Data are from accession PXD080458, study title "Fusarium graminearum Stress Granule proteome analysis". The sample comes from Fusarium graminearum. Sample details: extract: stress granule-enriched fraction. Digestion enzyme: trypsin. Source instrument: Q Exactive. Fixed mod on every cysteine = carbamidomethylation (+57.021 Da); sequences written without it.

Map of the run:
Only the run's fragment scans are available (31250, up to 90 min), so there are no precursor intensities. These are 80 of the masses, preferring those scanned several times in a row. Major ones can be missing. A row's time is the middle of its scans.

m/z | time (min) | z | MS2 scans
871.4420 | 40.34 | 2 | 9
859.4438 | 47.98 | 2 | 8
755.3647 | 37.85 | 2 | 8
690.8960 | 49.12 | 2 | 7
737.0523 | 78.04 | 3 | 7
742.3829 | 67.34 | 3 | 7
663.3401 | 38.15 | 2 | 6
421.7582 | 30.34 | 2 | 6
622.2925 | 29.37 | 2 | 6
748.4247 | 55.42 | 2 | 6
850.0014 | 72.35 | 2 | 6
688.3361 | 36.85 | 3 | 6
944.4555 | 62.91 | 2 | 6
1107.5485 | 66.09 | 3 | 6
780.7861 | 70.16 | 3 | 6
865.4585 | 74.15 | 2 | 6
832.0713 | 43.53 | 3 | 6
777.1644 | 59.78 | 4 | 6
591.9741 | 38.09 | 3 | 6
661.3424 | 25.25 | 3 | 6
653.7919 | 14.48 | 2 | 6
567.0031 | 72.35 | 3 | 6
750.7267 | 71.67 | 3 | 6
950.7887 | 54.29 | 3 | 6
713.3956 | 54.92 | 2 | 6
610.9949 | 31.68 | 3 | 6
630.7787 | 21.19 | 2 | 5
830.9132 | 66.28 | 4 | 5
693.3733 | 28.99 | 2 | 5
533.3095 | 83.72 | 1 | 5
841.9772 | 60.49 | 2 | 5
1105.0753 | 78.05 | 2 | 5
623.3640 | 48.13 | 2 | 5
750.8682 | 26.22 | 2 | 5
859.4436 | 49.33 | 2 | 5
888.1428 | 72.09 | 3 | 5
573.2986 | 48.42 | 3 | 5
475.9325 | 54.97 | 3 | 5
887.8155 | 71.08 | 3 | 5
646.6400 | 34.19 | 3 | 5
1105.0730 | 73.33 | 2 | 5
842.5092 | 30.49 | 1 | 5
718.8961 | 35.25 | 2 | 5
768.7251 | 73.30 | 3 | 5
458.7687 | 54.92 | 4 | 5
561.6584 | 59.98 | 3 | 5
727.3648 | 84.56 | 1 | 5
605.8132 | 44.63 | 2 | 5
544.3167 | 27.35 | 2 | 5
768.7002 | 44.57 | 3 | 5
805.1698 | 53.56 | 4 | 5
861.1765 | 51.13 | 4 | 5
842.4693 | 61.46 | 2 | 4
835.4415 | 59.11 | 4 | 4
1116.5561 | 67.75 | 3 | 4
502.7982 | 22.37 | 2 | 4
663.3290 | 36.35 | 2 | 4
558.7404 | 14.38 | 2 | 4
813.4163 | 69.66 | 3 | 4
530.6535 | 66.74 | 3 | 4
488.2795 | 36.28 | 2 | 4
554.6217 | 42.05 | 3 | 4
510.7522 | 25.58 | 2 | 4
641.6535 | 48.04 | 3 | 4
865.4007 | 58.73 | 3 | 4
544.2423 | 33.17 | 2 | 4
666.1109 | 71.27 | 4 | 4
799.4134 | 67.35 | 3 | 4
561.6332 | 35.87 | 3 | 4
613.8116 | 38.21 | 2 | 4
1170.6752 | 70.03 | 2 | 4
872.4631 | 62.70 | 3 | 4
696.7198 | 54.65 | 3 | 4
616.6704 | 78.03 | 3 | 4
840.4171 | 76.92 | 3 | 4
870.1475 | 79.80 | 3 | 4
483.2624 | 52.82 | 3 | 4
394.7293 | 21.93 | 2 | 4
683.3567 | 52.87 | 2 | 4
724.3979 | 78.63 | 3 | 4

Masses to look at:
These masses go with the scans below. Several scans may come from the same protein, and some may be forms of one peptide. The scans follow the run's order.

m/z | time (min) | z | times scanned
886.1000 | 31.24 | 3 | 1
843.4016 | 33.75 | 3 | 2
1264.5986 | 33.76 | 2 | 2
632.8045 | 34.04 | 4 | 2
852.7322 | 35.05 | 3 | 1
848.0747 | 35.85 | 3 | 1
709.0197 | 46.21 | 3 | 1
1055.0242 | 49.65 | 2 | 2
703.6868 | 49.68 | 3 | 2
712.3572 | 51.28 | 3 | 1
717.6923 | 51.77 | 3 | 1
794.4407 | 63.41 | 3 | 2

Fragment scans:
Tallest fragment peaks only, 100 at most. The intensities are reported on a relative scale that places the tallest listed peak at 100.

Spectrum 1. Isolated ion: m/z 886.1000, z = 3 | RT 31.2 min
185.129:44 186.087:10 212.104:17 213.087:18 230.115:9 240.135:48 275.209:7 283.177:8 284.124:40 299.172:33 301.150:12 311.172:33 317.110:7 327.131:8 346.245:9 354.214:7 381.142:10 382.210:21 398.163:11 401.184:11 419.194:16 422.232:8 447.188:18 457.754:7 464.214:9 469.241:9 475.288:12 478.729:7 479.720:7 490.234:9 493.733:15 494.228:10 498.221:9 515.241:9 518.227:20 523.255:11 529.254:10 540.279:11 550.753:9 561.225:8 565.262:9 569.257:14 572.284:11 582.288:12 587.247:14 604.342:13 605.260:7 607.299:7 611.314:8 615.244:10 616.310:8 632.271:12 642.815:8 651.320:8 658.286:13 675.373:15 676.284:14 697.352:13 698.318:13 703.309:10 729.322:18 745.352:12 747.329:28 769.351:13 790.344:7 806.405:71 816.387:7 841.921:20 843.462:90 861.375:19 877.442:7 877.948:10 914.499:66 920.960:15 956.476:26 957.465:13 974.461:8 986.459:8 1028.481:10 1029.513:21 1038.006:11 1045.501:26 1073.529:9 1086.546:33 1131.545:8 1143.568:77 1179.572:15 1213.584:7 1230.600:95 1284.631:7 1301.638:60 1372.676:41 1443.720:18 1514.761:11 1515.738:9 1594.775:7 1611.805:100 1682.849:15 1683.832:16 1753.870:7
Fragment assignments: 275.209 y2; 346.245 y3; 475.288 y4; 675.373 y6; 843.462 y8; 422.232 y8++; 914.499 y9; 457.754 y9++; 1029.513 y10; 1086.546 y11; 1143.568 y12; 572.284 y12++; 1230.600 y13; 1301.638 y14; 651.320 y14++; 1372.676 y15; 1443.720 y16; 1514.761 y17; 1611.805 y18; 806.405 y18++; 1682.849 y19; 841.921 y19++; 1753.870 y20; 877.442 y20++; 920.960 y21++; 956.476 y22++; 1038.006 y23++; 1073.529 y24++; 1179.572 y26++; 185.129 b2; 299.172 b3; 582.288 b6; 745.352 b7; 816.387 b8; 974.461 b10; 1045.501 b11; 1213.584 b13; 1284.631 b14; 607.299 y13-NH3++; 642.815 y14-NH3++; 1594.775 y18-NH3; 494.228 b5-NH3; 565.262 b6-NH3; 1028.481 b11-NH3; 186.087 AN internal; 212.104 NP internal; 213.087 PD internal; 230.115 ASA internal; 240.135 AAP internal; 284.124 PDA internal; 301.150 ASAA internal; 311.172 AAPA internal; 317.110 SGGD internal; 327.131 NPD internal; 382.210 PAAAA internal; 447.188 PDAY internal; 469.241 PAAAAS internal; 498.221 PAAEE internal; 518.227 PDAYA internal; 569.257 PAAEEA internal; 605.260 PDAYAS internal; 877.948 y20++ iso1
Peptide call: IANPDAYASAAPAAAASGGDAPAAEEAKK
Confidence: confident
Competing matches: n/a

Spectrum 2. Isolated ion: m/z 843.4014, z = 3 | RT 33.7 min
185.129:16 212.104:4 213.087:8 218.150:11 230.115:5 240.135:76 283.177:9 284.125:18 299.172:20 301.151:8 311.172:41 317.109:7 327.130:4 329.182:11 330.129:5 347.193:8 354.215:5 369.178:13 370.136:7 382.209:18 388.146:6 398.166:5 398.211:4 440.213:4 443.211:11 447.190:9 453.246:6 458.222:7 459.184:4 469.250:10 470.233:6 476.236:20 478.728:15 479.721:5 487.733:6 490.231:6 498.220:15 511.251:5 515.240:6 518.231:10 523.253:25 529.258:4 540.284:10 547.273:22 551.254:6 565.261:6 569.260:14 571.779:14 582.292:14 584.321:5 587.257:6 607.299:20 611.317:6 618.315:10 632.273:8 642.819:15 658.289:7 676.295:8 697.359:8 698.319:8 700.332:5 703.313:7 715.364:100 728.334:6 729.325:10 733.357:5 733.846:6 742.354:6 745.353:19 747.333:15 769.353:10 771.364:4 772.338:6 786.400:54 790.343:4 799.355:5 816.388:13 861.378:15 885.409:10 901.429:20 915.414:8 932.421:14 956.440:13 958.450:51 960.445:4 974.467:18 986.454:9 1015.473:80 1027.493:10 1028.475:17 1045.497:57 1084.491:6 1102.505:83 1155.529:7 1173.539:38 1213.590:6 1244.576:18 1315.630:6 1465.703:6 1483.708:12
Against scan 1, this peptide measures about 128.10 Da lighter. The peaks in common include that scan's b2, b3, b6, b7, b8, b10, b11 and b13. Shifted by that mass: that scan's y3 to 218.150 (y2 here), y4 to 347.193 (y3 here), y6 to 547.273 (y5 here), y8 to 715.364 (y7 here), y9 to 786.400 (y8 here).
Fragment assignments: 218.150 y2; 347.193 y3; 476.236 y4; 547.273 y5; 618.315 y6; 715.364 y7; 786.400 y8; 901.429 y9; 958.450 y10; 1015.473 y11; 1102.505 y12; 1173.539 y13; 1244.576 y14; 1483.708 y17; 742.354 y17++; 185.129 b2; 299.172 b3; 511.251 b5; 582.292 b6; 745.353 b7; 816.388 b8; 974.467 b10; 1045.497 b11; 1213.590 b13; 329.182 y3-H2O; 458.222 y4-H2O; 529.258 y5-H2O; 697.359 y7-H2O; 1084.491 y12-H2O; 1155.529 y13-H2O; 1465.703 y17-H2O; 733.357 y17-H2O++; 733.846 y17-NH3++; 769.353 y18-NH3++; 565.261 b6-NH3; 728.334 b7-NH3; 885.409 b9-H2O; 956.440 b10-H2O; 1027.493 b11-H2O; 1028.475 b11-NH3; 212.104 NP internal; 213.087 PD internal; 230.115 ASA internal; 240.135 AAP internal; 284.125 PDA internal; 301.151 ASAA internal; 311.172 AAPA internal; 317.109 SGGD internal; 327.130 NPD internal; 330.129 AEE internal; 369.178 PAAE internal; 382.209 PAAAA internal; 398.166 ANPD internal; 447.190 PDAY internal; 498.220 PAAEE internal; 569.260 PAAEEA internal
Peptide call: IANPDAYASAAPAAAASGGDAPAAEEAK
Confidence: confident
Competing matches: n/a

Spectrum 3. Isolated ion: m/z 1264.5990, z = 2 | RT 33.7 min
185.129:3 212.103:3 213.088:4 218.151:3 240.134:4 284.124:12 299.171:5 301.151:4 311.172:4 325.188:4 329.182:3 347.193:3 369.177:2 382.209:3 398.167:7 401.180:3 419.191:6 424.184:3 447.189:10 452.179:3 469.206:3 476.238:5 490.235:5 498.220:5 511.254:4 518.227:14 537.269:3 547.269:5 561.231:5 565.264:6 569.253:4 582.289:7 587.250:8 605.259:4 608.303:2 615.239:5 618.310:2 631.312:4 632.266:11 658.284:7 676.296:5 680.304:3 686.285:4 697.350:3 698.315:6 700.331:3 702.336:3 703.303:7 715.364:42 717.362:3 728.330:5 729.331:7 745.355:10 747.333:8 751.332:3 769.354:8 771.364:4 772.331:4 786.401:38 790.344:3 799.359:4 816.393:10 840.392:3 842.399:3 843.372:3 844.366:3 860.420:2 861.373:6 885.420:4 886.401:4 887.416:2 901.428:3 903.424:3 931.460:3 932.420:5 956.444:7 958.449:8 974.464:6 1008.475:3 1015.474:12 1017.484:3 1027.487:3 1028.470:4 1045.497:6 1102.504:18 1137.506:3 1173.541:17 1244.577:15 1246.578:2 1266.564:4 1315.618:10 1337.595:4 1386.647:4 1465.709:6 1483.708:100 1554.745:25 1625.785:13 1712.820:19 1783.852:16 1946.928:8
The same neutral mass as scan 2, in a different charge state and at about the same time. The peaks in common include that scan's y8, y9, y10, y11, y12, y13, y14 and y17.
Fragment assignments: 218.151 y2; 347.193 y3; 476.238 y4; 547.269 y5; 618.310 y6; 715.364 y7; 786.401 y8; 901.428 y9; 958.449 y10; 1015.474 y11; 1102.504 y12; 1173.541 y13; 1244.577 y14; 1315.618 y15; 1386.647 y16; 1483.708 y17; 1554.745 y18; 1625.785 y19; 1712.820 y20; 1783.852 y21; 1946.928 y22; 185.129 b2; 299.171 b3; 511.254 b5; 582.289 b6; 745.355 b7; 816.393 b8; 903.424 b9; 974.464 b10; 1045.497 b11; 329.182 y3-H2O; 697.350 y7-H2O; 1465.709 y17-H2O; 565.264 b6-NH3; 728.330 b7-NH3; 799.359 b8-NH3; 885.420 b9-H2O; 886.401 b9-NH3; 956.444 b10-H2O; 1027.487 b11-H2O; 1028.470 b11-NH3; 717.362 a7; 212.103 NP internal; 213.088 PD internal; 240.134 AAP internal; 284.124 PDA internal; 301.151 ASAA internal; 311.172 AAPA internal; 369.177 PAAE internal; 382.209 PAAAA internal; 398.167 ANPD internal; 447.189 PDAY internal; 498.220 PAAEE internal; 518.227 PDAYA internal; 605.259 PDAYAS internal
Peptide call: IANPDAYASAAPAAAASGGDAPAAEEAK
Confidence: confident
Competing matches: n/a

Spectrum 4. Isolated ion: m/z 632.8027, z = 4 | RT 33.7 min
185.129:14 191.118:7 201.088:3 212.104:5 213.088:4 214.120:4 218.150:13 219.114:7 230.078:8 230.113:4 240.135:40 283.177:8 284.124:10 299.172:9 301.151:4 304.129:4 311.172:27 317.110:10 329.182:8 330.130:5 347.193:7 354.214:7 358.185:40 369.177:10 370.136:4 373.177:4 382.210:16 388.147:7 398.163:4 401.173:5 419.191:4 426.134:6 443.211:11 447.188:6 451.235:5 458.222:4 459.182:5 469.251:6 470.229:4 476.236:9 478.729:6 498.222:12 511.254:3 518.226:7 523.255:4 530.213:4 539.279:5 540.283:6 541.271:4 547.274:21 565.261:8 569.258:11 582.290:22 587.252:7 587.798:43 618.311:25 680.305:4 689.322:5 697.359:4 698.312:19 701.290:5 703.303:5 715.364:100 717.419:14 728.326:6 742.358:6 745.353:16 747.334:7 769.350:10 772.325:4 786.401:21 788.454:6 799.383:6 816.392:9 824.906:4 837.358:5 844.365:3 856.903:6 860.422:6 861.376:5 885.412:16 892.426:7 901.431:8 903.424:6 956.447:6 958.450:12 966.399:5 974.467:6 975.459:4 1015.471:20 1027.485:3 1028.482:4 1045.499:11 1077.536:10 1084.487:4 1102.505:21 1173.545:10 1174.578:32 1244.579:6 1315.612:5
Same neutral mass as scan 2, in a different charge state and at about the same time. Recurring here: that scan's y8, y9, y10, y11, y12, y13, y14 and y17++.
Fragment assignments: 218.150 y2; 347.193 y3; 476.236 y4; 547.274 y5; 618.311 y6; 715.364 y7; 358.185 y7++; 786.401 y8; 901.431 y9; 958.450 y10; 1015.471 y11; 1102.505 y12; 1173.545 y13; 1244.579 y14; 1315.612 y15; 742.358 y17++; 856.903 y20++; 892.426 y21++; 185.129 b2; 299.172 b3; 511.254 b5; 582.290 b6; 745.353 b7; 816.392 b8; 903.424 b9; 974.467 b10; 1045.499 b11; 329.182 y3-H2O; 458.222 y4-H2O; 697.359 y7-H2O; 1084.487 y12-H2O; 565.261 b6-NH3; 728.326 b7-NH3; 885.412 b9-H2O; 956.447 b10-H2O; 1027.485 b11-H2O; 201.088 AE internal; 212.104 NP internal; 213.088 PD internal; 214.120 AAA internal; 230.078 GGD internal; 230.113 ASA internal; 240.135 AAP internal; 284.124 PDA internal; 301.151 ASAA internal; 311.172 AAPA internal; 317.110 SGGD internal; 330.130 AEE internal; 369.177 PAAE internal; 382.210 PAAAA internal; 447.188 PDAY internal; 498.222 PAAEE internal; 518.226 PDAYA internal; 569.258 PAAEEA internal; 1028.482 b11-H2O iso1
Peptide call: IANPDAYASAAPAAAASGGDAPAAEEAK
Confidence: confident
Competing matches: n/a

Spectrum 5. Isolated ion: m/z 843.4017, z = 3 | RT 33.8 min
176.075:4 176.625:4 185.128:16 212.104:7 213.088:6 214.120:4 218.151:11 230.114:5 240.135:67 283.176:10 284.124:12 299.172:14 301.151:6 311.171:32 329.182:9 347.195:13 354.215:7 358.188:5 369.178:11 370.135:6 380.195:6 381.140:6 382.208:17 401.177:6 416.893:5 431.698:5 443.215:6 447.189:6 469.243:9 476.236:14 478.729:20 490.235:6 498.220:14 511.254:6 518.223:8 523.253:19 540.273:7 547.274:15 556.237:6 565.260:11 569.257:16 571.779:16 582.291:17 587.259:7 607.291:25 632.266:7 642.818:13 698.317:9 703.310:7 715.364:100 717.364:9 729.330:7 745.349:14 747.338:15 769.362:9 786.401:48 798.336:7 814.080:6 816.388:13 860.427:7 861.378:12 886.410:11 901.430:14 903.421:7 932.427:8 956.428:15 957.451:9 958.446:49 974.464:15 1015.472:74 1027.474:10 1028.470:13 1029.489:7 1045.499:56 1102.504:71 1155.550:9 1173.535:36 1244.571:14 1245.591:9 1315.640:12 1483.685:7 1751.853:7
Same neutral mass as scan 3, in a different charge state and at about the same time. The peaks in common include scan 3's y7, y8, y9, y10, y11, y12, y13 and y14.
Fragment assignments: 218.151 y2; 347.195 y3; 476.236 y4; 547.274 y5; 715.364 y7; 358.188 y7++; 786.401 y8; 901.430 y9; 958.446 y10; 1015.472 y11; 1102.504 y12; 1173.535 y13; 1244.571 y14; 185.128 b2; 299.172 b3; 511.254 b5; 582.291 b6; 745.349 b7; 816.388 b8; 903.421 b9; 974.464 b10; 1045.499 b11; 329.182 y3-H2O; 565.260 b6-NH3; 1027.474 b11-H2O; 1028.470 b11-NH3; 212.104 NP internal; 213.088 PD internal; 214.120 AAA internal; 230.114 ASA internal; 240.135 AAP internal; 284.124 PDA internal; 301.151 ASAA internal; 311.171 AAPA internal; 369.178 PAAE internal; 382.208 PAAAA internal; 447.189 PDAY internal; 469.243 PAAAAS internal; 498.220 PAAEE internal; 518.223 PDAYA internal; 569.257 PAAEEA internal
Peptide call: IANPDAYASAAPAAAASGGDAPAAEEAK
Confidence: confident
Competing matches: n/a

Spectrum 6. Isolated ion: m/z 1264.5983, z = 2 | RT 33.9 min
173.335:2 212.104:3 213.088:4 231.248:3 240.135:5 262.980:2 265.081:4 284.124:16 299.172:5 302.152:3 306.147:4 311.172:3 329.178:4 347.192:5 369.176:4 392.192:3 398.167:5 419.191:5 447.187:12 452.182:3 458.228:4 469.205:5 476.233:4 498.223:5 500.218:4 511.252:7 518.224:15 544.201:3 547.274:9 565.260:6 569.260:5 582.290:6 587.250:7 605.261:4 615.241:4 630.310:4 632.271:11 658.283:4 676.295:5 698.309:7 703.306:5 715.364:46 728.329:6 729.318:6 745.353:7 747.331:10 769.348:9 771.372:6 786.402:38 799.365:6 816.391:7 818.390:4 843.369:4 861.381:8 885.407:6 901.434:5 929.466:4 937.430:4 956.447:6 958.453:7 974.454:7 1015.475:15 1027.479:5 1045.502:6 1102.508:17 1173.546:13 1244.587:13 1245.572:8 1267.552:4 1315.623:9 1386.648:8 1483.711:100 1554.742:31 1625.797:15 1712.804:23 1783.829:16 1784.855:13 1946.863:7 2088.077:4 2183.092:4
The same neutral mass as scan 2, in a different charge state and at about the same time. Recurring here: scan 2's y8, y9, y10, y11, y12, y13, y14 and y17.
Fragment assignments: 347.192 y3; 476.233 y4; 547.274 y5; 715.364 y7; 786.402 y8; 901.434 y9; 958.453 y10; 1015.475 y11; 1102.508 y12; 1173.546 y13; 1244.587 y14; 1315.623 y15; 1386.648 y16; 1483.711 y17; 1554.742 y18; 1625.797 y19; 1712.804 y20; 1783.829 y21; 299.172 b3; 511.252 b5; 582.290 b6; 745.353 b7; 816.391 b8; 974.454 b10; 1045.502 b11; 329.178 y3-H2O; 458.228 y4-H2O; 565.260 b6-NH3; 728.329 b7-NH3; 799.365 b8-NH3; 885.407 b9-H2O; 956.447 b10-H2O; 1027.479 b11-H2O; 212.104 NP internal; 213.088 PD internal; 240.135 AAP internal; 284.124 PDA internal; 306.147 AYA internal; 311.172 AAPA internal; 369.176 PAAE internal; 398.167 ANPD internal; 447.187 PDAY internal; 498.223 PAAEE internal; 518.224 PDAYA internal; 569.260 PAAEEA internal; 605.261 PDAYAS internal
Peptide call: IANPDAYASAAPAAAASGGDAPAAEEAK
Confidence: confident
Competing matches: n/a

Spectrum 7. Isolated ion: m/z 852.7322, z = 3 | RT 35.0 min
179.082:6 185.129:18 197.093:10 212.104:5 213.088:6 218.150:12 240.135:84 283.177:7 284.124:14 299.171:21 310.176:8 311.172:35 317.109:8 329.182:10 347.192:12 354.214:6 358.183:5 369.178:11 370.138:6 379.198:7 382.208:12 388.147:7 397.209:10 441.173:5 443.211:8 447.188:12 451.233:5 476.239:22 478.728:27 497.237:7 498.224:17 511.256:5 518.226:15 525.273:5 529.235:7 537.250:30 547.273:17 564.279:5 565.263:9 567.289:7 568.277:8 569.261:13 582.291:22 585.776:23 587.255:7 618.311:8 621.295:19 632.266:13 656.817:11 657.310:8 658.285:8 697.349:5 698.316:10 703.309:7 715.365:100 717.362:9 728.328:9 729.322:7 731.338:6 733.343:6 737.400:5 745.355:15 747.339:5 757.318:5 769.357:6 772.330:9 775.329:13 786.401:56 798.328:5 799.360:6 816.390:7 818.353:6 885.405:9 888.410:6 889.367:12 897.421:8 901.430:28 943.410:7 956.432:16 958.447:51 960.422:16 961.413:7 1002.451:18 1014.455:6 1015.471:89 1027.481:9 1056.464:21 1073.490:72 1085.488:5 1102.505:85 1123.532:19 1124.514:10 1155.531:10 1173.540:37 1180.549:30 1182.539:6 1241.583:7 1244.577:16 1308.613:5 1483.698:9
Relative to scan 3, the neutral mass is about 27.99 Da heavier. The peaks in common include scan 3's y8, y9, y10, y11, y12, y13, y14 and y17. Shifted by that mass: that scan's b10 to 1002.451, b11 to 1073.490.
Fragment assignments: 218.150 y2; 347.192 y3; 476.239 y4; 547.273 y5; 618.311 y6; 715.365 y7; 358.183 y7++; 786.401 y8; 901.430 y9; 958.447 y10; 1015.471 y11; 1102.505 y12; 1173.540 y13; 1244.577 y14; 1483.698 y17; 185.129 b2; 299.171 b3; 511.256 b5; 582.291 b6; 745.355 b7; 816.390 b8; 1002.451 b10; 1073.490 b11; 1241.583 b13; 329.182 y3-H2O; 697.349 y7-H2O; 1085.488 y12-NH3; 1155.531 y13-H2O; 733.343 y17-H2O++; 769.357 y18-NH3++; 897.421 y21-H2O++; 379.198 b4-NH3; 564.279 b6-H2O; 565.263 b6-NH3; 728.328 b7-NH3; 799.360 b8-NH3; 1056.464 b11-NH3; 717.362 a7; 212.104 NP internal; 213.088 PD internal; 240.135 AAP internal; 284.124 PDA internal; 311.172 AAPA internal; 317.109 SGGD internal; 369.178 PAAE internal; 382.208 PAAAA internal; 447.188 PDAY internal; 498.224 PAAEE internal; 518.226 PDAYA internal; 569.261 PAAEEA internal
Peptide call: IANPDAYAS(fo)AAPAAAASGGDAPAAEEAK
Confidence: leaning
Competing matches: n/a

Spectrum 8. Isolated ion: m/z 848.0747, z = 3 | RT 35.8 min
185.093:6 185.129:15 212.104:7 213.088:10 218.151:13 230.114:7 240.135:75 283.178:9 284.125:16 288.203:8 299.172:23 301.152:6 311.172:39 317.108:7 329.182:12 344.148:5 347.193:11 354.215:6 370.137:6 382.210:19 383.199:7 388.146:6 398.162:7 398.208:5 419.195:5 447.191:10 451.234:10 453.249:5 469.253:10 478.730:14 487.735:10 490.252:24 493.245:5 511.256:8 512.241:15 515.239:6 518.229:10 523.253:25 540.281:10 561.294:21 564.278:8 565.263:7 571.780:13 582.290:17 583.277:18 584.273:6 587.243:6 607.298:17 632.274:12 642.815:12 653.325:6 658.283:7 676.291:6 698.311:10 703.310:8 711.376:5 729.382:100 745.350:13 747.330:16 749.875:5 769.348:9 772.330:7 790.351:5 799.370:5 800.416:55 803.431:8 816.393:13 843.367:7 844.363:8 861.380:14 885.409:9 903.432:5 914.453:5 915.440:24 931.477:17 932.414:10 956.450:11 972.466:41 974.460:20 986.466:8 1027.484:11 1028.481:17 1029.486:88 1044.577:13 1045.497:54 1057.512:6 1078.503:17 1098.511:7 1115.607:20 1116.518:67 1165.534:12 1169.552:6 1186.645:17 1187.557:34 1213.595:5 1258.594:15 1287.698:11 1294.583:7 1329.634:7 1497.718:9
Relative to scan 3, this peptide measures about 14.02 Da heavier. The peaks in common include scan 3's b6, b7, b8, b9, b10, b11, y2 and y3. Moved by the same mass: that scan's y4 to 490.252, y5 to 561.294, y7 to 729.382, y8 to 800.416, y9 to 915.440.
Fragment assignments: 218.151 y2; 347.193 y3; 490.252 y4; 561.294 y5; 729.382 y7; 800.416 y8; 915.440 y9; 972.466 y10; 1029.486 y11; 1116.518 y12; 1187.557 y13; 1258.594 y14; 1329.634 y15; 1497.718 y17; 185.129 b2; 299.172 b3; 511.256 b5; 582.290 b6; 745.350 b7; 816.393 b8; 903.432 b9; 974.460 b10; 1045.497 b11; 1213.595 b13; 329.182 y3-H2O; 711.376 y7-H2O; 1098.511 y12-H2O; 1169.552 y13-H2O; 493.245 b5-H2O; 564.278 b6-H2O; 565.263 b6-NH3; 799.370 b8-NH3; 885.409 b9-H2O; 956.450 b10-H2O; 1027.484 b11-H2O; 1028.481 b11-NH3; 185.093 PD-CO internal; 212.104 NP internal; 213.088 PD internal; 230.114 ASA internal; 240.135 AAP internal; 284.125 PDA internal; 301.152 ASAA internal; 311.172 AAPA internal; 317.108 SGGD internal; 344.148 AE(me)E internal; 382.210 PAAAA internal; 447.191 PDAY internal; 518.229 PDAYA internal; 583.277 PAAE(me)EA internal
Peptide call: IANPDAYASAAPAAAASGGDAPAAE(me)EAK
Confidence: fairly confident
Competing matches: n/a

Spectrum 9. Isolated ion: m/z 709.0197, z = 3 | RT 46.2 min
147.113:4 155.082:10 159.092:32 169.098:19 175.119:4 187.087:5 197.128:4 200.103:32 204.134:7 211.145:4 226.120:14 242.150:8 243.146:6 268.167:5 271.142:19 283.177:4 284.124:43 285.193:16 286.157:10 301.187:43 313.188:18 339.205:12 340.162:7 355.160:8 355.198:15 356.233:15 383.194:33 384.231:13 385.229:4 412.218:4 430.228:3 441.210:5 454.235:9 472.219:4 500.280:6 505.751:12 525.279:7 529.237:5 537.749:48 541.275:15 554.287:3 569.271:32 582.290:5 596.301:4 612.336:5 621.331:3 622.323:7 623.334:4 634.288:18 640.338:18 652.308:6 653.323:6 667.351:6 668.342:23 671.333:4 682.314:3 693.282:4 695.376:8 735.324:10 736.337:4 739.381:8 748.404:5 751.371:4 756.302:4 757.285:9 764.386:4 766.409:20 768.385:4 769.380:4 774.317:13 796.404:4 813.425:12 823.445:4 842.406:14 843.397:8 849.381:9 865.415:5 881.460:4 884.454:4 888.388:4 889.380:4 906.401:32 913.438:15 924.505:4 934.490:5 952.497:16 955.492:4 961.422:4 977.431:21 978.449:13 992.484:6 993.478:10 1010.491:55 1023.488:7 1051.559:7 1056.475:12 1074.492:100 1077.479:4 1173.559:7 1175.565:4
Fragment assignments: 147.113 y1; 204.134 y2; 301.187 y3; 430.228 y4; 634.288 y6; 849.381 y8; 906.401 y9; 977.431 y10; 1074.492 y11; 537.749 y11++; 1173.559 y12; 200.103 b3; 313.188 b4; 766.409 b9; 952.497 b10; 1051.559 b11; 283.177 y3-H2O; 412.218 y4-H2O; 671.333 y7-CH4SO; 842.406 y9-CH4SO; 888.388 y9-H2O; 889.380 y9-NH3; 913.438 y10-CH4SO; 1010.491 y11-CH4SO; 1056.475 y11-H2O; 505.751 y11-CH4SO++; 529.237 y11-NH3++; 748.404 b9-H2O; 285.193 a4; 155.082 PG internal; 169.098 AP internal; 197.128 VP internal; 226.120 PAG internal; 242.150 GAL internal; 268.167 VPA internal; 284.124 PAD internal; 286.157 VW internal; 340.162 PAGN internal; 355.160 APAD internal; 383.194 PADV internal; 441.210 PAGNT internal; 472.219 ADVW internal; 569.271 PADVW internal; 668.342 PADVWV internal; 159.092 W immonium
Peptide call: AGALAPADVWVPAGNTGM(ox)EPGK
Confidence: confident
Competing matches: n/a

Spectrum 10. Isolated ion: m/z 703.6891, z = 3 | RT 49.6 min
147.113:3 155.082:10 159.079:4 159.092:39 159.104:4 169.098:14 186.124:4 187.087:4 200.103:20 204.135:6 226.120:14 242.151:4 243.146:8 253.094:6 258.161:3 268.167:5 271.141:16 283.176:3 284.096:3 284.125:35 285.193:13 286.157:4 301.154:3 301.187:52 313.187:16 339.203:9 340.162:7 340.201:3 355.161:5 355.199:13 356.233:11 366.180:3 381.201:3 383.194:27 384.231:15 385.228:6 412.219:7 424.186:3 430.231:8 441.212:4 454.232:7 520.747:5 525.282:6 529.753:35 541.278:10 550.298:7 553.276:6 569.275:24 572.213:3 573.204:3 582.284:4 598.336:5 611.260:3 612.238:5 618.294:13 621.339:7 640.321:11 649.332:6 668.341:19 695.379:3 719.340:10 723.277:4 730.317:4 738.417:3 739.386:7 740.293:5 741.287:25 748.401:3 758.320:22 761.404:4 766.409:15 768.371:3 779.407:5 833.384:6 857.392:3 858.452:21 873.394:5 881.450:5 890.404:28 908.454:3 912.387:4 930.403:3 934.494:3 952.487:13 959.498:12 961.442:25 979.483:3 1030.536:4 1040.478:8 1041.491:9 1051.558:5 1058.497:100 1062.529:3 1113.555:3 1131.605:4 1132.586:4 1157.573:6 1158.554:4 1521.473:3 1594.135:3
Compared with scan 9, this peptide measures about 15.99 Da lighter. Shared peaks include scan 9's b4, b9, b10, b11, y1, y2, y3 and y4. Shifted by that mass: that scan's y6 to 618.294, y8 to 833.384, y9 to 890.404, y10 to 961.442, y11 to 1058.497.
Fragment assignments: 147.113 y1; 204.135 y2; 301.187 y3; 430.231 y4; 618.294 y6; 719.340 y7; 833.384 y8; 890.404 y9; 961.442 y10; 1058.497 y11; 529.753 y11++; 1157.573 y12; 200.103 b3; 313.187 b4; 766.409 b9; 952.487 b10; 1051.558 b11; 186.124 y2-H2O; 283.176 y3-H2O; 412.219 y4-H2O; 1040.478 y11-H2O; 520.747 y11-H2O++; 649.332 b8-H2O; 748.401 b9-H2O; 285.193 a4; 738.417 a9; 155.082 PG internal; 169.098 AP internal; 226.120 PAG internal; 242.151 GAL internal; 258.161 VW-CO internal; 268.167 VPA internal; 284.125 PAD internal; 286.157 VW internal; 340.162 PAGN internal; 355.161 APAD internal; 383.194 PADV internal; 441.212 PAGNT internal; 569.275 PADVW internal; 668.341 PADVWV internal; 159.092 W immonium; 1041.491 y11-H2O iso1
Peptide call: AGALAPADVWVPAGNTGMEPGK
Confidence: confident
Competing matches: n/a

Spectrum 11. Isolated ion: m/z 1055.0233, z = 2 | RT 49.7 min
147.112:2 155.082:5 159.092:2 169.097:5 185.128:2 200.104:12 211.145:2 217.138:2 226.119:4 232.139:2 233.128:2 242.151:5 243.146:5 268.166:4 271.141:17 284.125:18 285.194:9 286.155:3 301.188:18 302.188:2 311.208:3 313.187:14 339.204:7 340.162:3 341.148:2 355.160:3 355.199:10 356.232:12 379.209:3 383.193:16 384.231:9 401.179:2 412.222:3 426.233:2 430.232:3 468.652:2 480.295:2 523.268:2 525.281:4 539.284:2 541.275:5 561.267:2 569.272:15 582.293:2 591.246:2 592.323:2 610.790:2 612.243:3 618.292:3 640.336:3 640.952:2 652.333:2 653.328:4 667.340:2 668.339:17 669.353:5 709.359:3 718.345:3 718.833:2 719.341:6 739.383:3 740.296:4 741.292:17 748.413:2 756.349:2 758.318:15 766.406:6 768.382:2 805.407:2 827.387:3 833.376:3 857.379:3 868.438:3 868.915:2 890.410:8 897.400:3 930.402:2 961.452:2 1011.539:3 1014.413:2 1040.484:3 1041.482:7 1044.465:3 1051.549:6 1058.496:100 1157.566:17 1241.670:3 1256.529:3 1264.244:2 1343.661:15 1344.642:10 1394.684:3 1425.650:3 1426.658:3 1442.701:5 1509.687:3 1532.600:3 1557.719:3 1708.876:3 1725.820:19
The same neutral mass as scan 10, at another charge and at about the same time. Recurring here: scan 10's y4, y6, y7, y8, y9, y10, y11 and y12.
Fragment assignments: 147.112 y1; 301.188 y3; 430.232 y4; 561.267 y5; 618.292 y6; 719.341 y7; 833.376 y8; 890.410 y9; 961.452 y10; 1058.496 y11; 1157.566 y12; 1343.661 y13; 1442.701 y14; 1557.719 y15; 1725.820 y17; 200.104 b3; 313.187 b4; 384.231 b5; 667.340 b8; 766.406 b9; 1051.549 b11; 412.222 y4-H2O; 1040.484 y11-H2O; 1041.482 y11-NH3; 748.413 b9-H2O; 285.194 a4; 356.232 a5; 155.082 PG internal; 169.097 AP internal; 185.128 AL internal; 226.119 PAG internal; 242.151 GAL internal; 268.166 VPA internal; 284.125 PAD internal; 286.155 VW internal; 340.162 PAGN internal; 355.160 APAD internal; 383.193 PADV internal; 401.179 DVW internal; 569.272 PADVW internal; 668.339 PADVWV internal; 159.092 W immonium
Peptide call: AGALAPADVWVPAGNTGMEPGK
Confidence: confident
Competing matches: n/a

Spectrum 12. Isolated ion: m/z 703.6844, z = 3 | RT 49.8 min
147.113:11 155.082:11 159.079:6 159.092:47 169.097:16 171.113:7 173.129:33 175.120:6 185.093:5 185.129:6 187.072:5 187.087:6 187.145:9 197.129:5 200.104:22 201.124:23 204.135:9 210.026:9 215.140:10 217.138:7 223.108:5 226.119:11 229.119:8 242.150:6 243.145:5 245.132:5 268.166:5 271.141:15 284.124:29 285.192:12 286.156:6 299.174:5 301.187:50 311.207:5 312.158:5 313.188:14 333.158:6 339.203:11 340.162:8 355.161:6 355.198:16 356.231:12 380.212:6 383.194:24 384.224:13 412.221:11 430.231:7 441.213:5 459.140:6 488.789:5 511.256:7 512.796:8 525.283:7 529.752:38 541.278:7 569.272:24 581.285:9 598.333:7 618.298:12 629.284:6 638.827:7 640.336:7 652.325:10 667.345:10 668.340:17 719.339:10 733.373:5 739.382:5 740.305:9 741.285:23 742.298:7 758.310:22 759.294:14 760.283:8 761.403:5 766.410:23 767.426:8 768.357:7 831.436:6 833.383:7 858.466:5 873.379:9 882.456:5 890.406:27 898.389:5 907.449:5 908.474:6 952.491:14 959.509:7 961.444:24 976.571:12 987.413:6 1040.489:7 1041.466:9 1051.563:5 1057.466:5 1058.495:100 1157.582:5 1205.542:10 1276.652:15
Same neutral mass as scan 11, in a different charge state and at about the same time. Recurring here: scan 11's y3, y4, y6, y7, y8, y9, y10 and y11.
Fragment assignments: 147.113 y1; 204.135 y2; 301.187 y3; 430.231 y4; 618.298 y6; 719.339 y7; 833.383 y8; 890.406 y9; 961.444 y10; 1058.495 y11; 529.752 y11++; 200.104 b3; 313.188 b4; 384.224 b5; 667.345 b8; 766.410 b9; 952.491 b10; 1051.563 b11; 412.221 y4-H2O; 873.379 y9-NH3; 1040.489 y11-H2O; 1041.466 y11-NH3; 285.192 a4; 356.231 a5; 155.082 PG internal; 169.097 AP internal; 185.129 AL internal; 187.072 AD internal; 197.129 VP internal; 226.119 PAG internal; 242.150 GAL internal; 268.166 VPA internal; 284.124 PAD internal; 286.156 VW internal; 340.162 PAGN internal; 355.161 APAD internal; 383.194 PADV internal; 441.213 PAGNT internal; 569.272 PADVW internal; 668.340 PADVWV internal; 159.092 W immonium
Peptide call: AGALAPADVWVPAGNTGMEPGK
Confidence: confident
Competing matches: n/a

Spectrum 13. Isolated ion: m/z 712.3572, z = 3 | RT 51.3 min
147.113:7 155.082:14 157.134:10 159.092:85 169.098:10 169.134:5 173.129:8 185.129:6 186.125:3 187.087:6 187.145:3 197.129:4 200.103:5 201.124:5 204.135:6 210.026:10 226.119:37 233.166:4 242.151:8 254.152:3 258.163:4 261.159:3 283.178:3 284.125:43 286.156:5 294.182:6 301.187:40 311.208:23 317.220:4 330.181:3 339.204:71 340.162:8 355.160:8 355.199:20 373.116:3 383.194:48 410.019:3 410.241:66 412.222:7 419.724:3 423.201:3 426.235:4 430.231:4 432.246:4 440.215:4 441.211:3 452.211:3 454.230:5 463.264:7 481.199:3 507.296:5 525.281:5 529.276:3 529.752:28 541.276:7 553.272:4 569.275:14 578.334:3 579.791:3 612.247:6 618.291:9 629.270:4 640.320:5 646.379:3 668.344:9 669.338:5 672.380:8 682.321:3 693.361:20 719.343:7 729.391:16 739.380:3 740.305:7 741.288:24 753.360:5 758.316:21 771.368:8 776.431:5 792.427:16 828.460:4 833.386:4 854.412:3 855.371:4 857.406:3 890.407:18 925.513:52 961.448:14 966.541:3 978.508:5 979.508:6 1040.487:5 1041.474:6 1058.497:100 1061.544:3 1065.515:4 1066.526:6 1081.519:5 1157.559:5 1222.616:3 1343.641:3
Against scan 10, this peptide measures about 26.00 Da heavier. Shared peaks include scan 10's y6, y7, y8, y9, y10, y11, y11++ and y12. Moved by the same mass: that scan's b9 to 792.427, b10 to 978.508.
Fragment assignments: 147.113 y1; 204.135 y2; 301.187 y3; 430.231 y4; 618.291 y6; 719.343 y7; 833.386 y8; 890.407 y9; 961.448 y10; 1058.497 y11; 529.752 y11++; 1157.559 y12; 1343.641 y13; 155.082 b2; 226.119 b3; 339.204 b4; 410.241 b5; 507.296 b6; 578.334 b7; 693.361 b8; 792.427 b9; 978.508 b10; 186.125 y2-H2O; 283.178 y3-H2O; 412.222 y4-H2O; 1040.487 y11-H2O; 1041.474 y11-NH3; 854.412 y17-H2O++; 311.208 a4; 157.134 AL-CO internal; 169.098 AP internal; 169.134 VP-CO internal; 185.129 AL internal; 197.129 VP internal; 242.151 GAL internal; 258.163 VW-CO internal; 284.125 PAD internal; 286.156 VW internal; 340.162 PAGN internal; 355.160 APAD internal; 383.194 PADV internal; 441.211 PAGNT internal; 569.275 PADVW internal; 668.344 PADVWV internal; 159.092 W immonium; 979.508 b10 iso1
Peptide call: (+26)-AGALAPADVWVPAGNTGMEPGK
Confidence: fairly confident
Competing matches: n/a

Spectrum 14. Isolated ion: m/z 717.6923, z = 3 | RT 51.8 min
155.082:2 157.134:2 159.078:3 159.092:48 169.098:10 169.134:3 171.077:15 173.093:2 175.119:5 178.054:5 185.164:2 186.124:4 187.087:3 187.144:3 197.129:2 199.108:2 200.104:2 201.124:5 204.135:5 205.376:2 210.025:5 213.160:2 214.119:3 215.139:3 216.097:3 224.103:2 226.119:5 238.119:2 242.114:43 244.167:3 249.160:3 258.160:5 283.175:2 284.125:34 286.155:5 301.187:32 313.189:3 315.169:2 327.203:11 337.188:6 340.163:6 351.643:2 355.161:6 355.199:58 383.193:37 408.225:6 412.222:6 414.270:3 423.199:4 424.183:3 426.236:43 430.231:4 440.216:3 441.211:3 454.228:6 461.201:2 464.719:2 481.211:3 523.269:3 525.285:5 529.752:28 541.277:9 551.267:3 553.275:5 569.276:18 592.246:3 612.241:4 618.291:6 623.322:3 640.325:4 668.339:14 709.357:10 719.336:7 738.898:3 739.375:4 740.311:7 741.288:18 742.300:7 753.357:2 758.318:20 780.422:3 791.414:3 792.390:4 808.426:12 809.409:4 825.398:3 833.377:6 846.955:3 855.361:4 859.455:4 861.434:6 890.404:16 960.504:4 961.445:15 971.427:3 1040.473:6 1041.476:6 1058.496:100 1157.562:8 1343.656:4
Compared with scan 10, the neutral mass is about 42.01 Da heavier. Shared peaks include that scan's y6, y7, y8, y9, y10, y11, y11++ and y12. Moved by the same mass: scan 10's b3 to 242.114, b4 to 355.199, b9 to 808.426.
Fragment assignments: 204.135 y2; 301.187 y3; 430.231 y4; 618.291 y6; 719.336 y7; 833.377 y8; 890.404 y9; 961.445 y10; 1058.496 y11; 529.752 y11++; 1157.562 y12; 1343.656 y13; 171.077 b2; 242.114 b3; 355.199 b4; 426.236 b5; 709.357 b8; 808.426 b9; 186.124 y2-H2O; 283.175 y3-H2O; 412.222 y4-H2O; 1040.473 y11-H2O; 1041.476 y11-NH3; 224.103 b3-H2O; 337.188 b4-H2O; 408.225 b5-H2O; 214.119 a3; 327.203 a4; 780.422 a9; 155.082 PG internal; 159.078 TG internal; 169.098 AP internal; 169.134 VP-CO internal; 197.129 VP internal; 216.097 NT internal; 226.119 PAG internal; 258.160 VW-CO internal; 284.125 PAD internal; 286.155 VW internal; 313.189 GALA internal; 340.163 PAGN internal; 355.161 APAD internal; 383.193 PADV internal; 441.211 PAGNT internal; 569.276 PADVW internal; 668.339 PADVWV internal; 159.092 W immonium
Peptide call: (ac)-AGALAPADVWVPAGNTGMEPGK
Confidence: fairly confident
Competing matches: n/a

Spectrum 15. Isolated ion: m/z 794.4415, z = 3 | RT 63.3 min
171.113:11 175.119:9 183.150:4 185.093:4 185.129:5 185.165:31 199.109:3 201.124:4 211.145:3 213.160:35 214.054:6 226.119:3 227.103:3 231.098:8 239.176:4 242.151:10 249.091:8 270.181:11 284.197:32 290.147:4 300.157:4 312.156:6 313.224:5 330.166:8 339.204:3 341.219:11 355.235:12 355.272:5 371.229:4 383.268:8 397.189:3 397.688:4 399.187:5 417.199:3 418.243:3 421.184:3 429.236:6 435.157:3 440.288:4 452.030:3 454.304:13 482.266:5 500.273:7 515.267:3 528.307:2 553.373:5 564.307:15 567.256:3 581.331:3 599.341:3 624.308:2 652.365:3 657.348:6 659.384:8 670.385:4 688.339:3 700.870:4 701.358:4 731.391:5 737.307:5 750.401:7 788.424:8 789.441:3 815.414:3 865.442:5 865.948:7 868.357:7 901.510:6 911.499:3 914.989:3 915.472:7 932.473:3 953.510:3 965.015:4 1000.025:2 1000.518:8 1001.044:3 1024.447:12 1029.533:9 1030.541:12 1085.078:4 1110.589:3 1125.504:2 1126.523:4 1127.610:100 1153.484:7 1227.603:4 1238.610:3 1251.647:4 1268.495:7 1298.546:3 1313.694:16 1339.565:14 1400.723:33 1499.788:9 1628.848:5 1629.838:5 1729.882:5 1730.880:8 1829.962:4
Fragment assignments: 175.119 y1; 290.147 y2; 418.243 y3; 659.384 y5; 788.424 y6; 901.510 y7; 1030.541 y8; 1127.610 y9; 564.307 y9++; 1313.694 y10; 657.348 y10++; 1400.723 y11; 700.870 y11++; 1499.788 y12; 750.401 y12++; 1628.848 y13; 1729.882 y14; 865.442 y14++; 914.989 y15++; 1000.025 y17++; 1085.078 y19++; 213.160 b2; 284.197 b3; 383.268 b4; 454.304 b5; 553.373 b6; 1110.589 y9-NH3; 185.165 a2; 355.272 a4; 171.113 AV internal; 185.129 LA internal; 199.109 PE-CO internal; 201.124 VT internal; 227.103 PE internal; 231.098 TE internal; 242.151 QL internal; 270.181 VAV internal; 312.156 VTE-H2O internal; 330.166 VTE internal; 341.219 AVAV internal; 355.235 LAVA internal; 371.229 AVVT internal; 417.199 TEVS internal; 429.236 VVTE internal; 865.948 y14++ iso1; 1629.838 y13 iso1; 1730.880 y14 iso1
Peptide call: VLAVAVVTEVSWPEIEQLKDR
Confidence: confident
Competing matches: n/a

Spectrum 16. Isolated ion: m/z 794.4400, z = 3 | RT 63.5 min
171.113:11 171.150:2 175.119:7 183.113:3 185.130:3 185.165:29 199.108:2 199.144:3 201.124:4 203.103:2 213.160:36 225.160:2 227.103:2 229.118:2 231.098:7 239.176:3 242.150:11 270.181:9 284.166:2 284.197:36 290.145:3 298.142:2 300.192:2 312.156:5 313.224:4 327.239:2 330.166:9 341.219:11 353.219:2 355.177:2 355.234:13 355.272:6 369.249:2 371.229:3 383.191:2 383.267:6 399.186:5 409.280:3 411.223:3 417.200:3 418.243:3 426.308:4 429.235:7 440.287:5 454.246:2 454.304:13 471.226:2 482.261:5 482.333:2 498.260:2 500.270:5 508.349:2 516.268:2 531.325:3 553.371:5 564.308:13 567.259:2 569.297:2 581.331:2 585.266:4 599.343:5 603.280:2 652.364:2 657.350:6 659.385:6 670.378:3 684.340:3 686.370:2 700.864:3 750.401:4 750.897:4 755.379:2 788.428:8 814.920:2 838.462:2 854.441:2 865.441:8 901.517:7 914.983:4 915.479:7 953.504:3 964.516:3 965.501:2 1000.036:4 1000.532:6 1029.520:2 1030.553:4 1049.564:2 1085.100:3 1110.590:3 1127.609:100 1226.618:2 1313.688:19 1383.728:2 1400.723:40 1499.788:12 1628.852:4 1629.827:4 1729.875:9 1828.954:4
Same precursor as scan 15 and at about the same time. Shared peaks include that scan's y12, y12++, y13, y14, y14++, y15++, y17++ and y19++.
Fragment assignments: 175.119 y1; 290.145 y2; 418.243 y3; 531.325 y4; 659.385 y5; 788.428 y6; 901.517 y7; 1030.553 y8; 1127.609 y9; 564.308 y9++; 1313.688 y10; 657.350 y10++; 1400.723 y11; 700.864 y11++; 1499.788 y12; 750.401 y12++; 1628.852 y13; 814.920 y13++; 1729.875 y14; 865.441 y14++; 1828.954 y15; 914.983 y15++; 964.516 y16++; 1000.036 y17++; 1049.564 y18++; 1085.100 y19++; 213.160 b2; 284.197 b3; 383.267 b4; 454.304 b5; 553.371 b6; 1110.590 y9-NH3; 185.165 a2; 355.272 a4; 426.308 a5; 171.113 AV internal; 171.150 VV-CO internal; 183.113 VT-H2O internal; 185.130 LA internal; 199.108 PE-CO internal; 199.144 VV internal; 201.124 VT internal; 203.103 TE-CO internal; 227.103 PE internal; 229.118 EV internal; 231.098 TE internal; 242.150 QL internal; 270.181 VAV internal; 300.192 VVT internal; 312.156 VTE-H2O internal; 330.166 VTE internal; 341.219 AVAV internal; 355.234 LAVA internal; 369.249 VAVV internal; 371.229 AVVT internal; 417.200 TEVS internal; 429.235 VVTE internal; 750.897 y12++ iso1; 915.479 y15++ iso1; 1000.532 y17++ iso1
Peptide call: VLAVAVVTEVSWPEIEQLKDR
Confidence: confident
Competing matches: n/a

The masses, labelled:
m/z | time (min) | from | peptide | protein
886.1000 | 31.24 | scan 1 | IANPDAYASAAPAAAASGGDAPAAEEAKK | 60S acidic ribosomal protein P0 (A0A4U9EUQ8)
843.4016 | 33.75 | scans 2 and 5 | IANPDAYASAAPAAAASGGDAPAAEEAK | 60S acidic ribosomal protein P0 (A0A4U9EUQ8)
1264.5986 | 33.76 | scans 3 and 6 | IANPDAYASAAPAAAASGGDAPAAEEAK | 60S acidic ribosomal protein P0 (A0A4U9EUQ8)
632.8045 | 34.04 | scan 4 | IANPDAYASAAPAAAASGGDAPAAEEAK | 60S acidic ribosomal protein P0 (A0A4U9EUQ8)
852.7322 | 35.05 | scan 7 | IANPDAYAS(fo)AAPAAAASGGDAPAAEEAK (uncertain) | 60S acidic ribosomal protein P0 (A0A4U9EUQ8), if the peptide is right
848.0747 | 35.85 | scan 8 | IANPDAYASAAPAAAASGGDAPAAE(me)EAK | 60S acidic ribosomal protein P0 (A0A4U9EUQ8)
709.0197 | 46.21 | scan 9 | AGALAPADVWVPAGNTGM(ox)EPGK | 60S acidic ribosomal protein P0 (A0A4U9EUQ8)
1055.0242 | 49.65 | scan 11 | AGALAPADVWVPAGNTGMEPGK | 60S acidic ribosomal protein P0 (A0A4U9EUQ8)
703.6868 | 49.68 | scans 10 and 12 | AGALAPADVWVPAGNTGMEPGK | 60S acidic ribosomal protein P0 (A0A4U9EUQ8)
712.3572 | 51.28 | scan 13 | (+26)-AGALAPADVWVPAGNTGMEPGK | 60S acidic ribosomal protein P0 (A0A4U9EUQ8)
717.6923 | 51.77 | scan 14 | (ac)-AGALAPADVWVPAGNTGMEPGK | 60S acidic ribosomal protein P0 (A0A4U9EUQ8)
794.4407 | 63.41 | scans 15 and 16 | VLAVAVVTEVSWPEIEQLKDR | 60S acidic ribosomal protein P0 (A0A4U9EUQ8)

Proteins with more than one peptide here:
- Scans 1, 2, 3, 4, 5, 6, 8, 9, 10, 11, 12, 13, 14, 15 and 16: 4 peptides of 60S acidic ribosomal protein P0 (FUG_LOCUS477282, A0A4U9EUQ8, Gibberella zeae). These scans cover residues 110-131 and 245-294 of its 311 residues. Scan 7 may belong here too.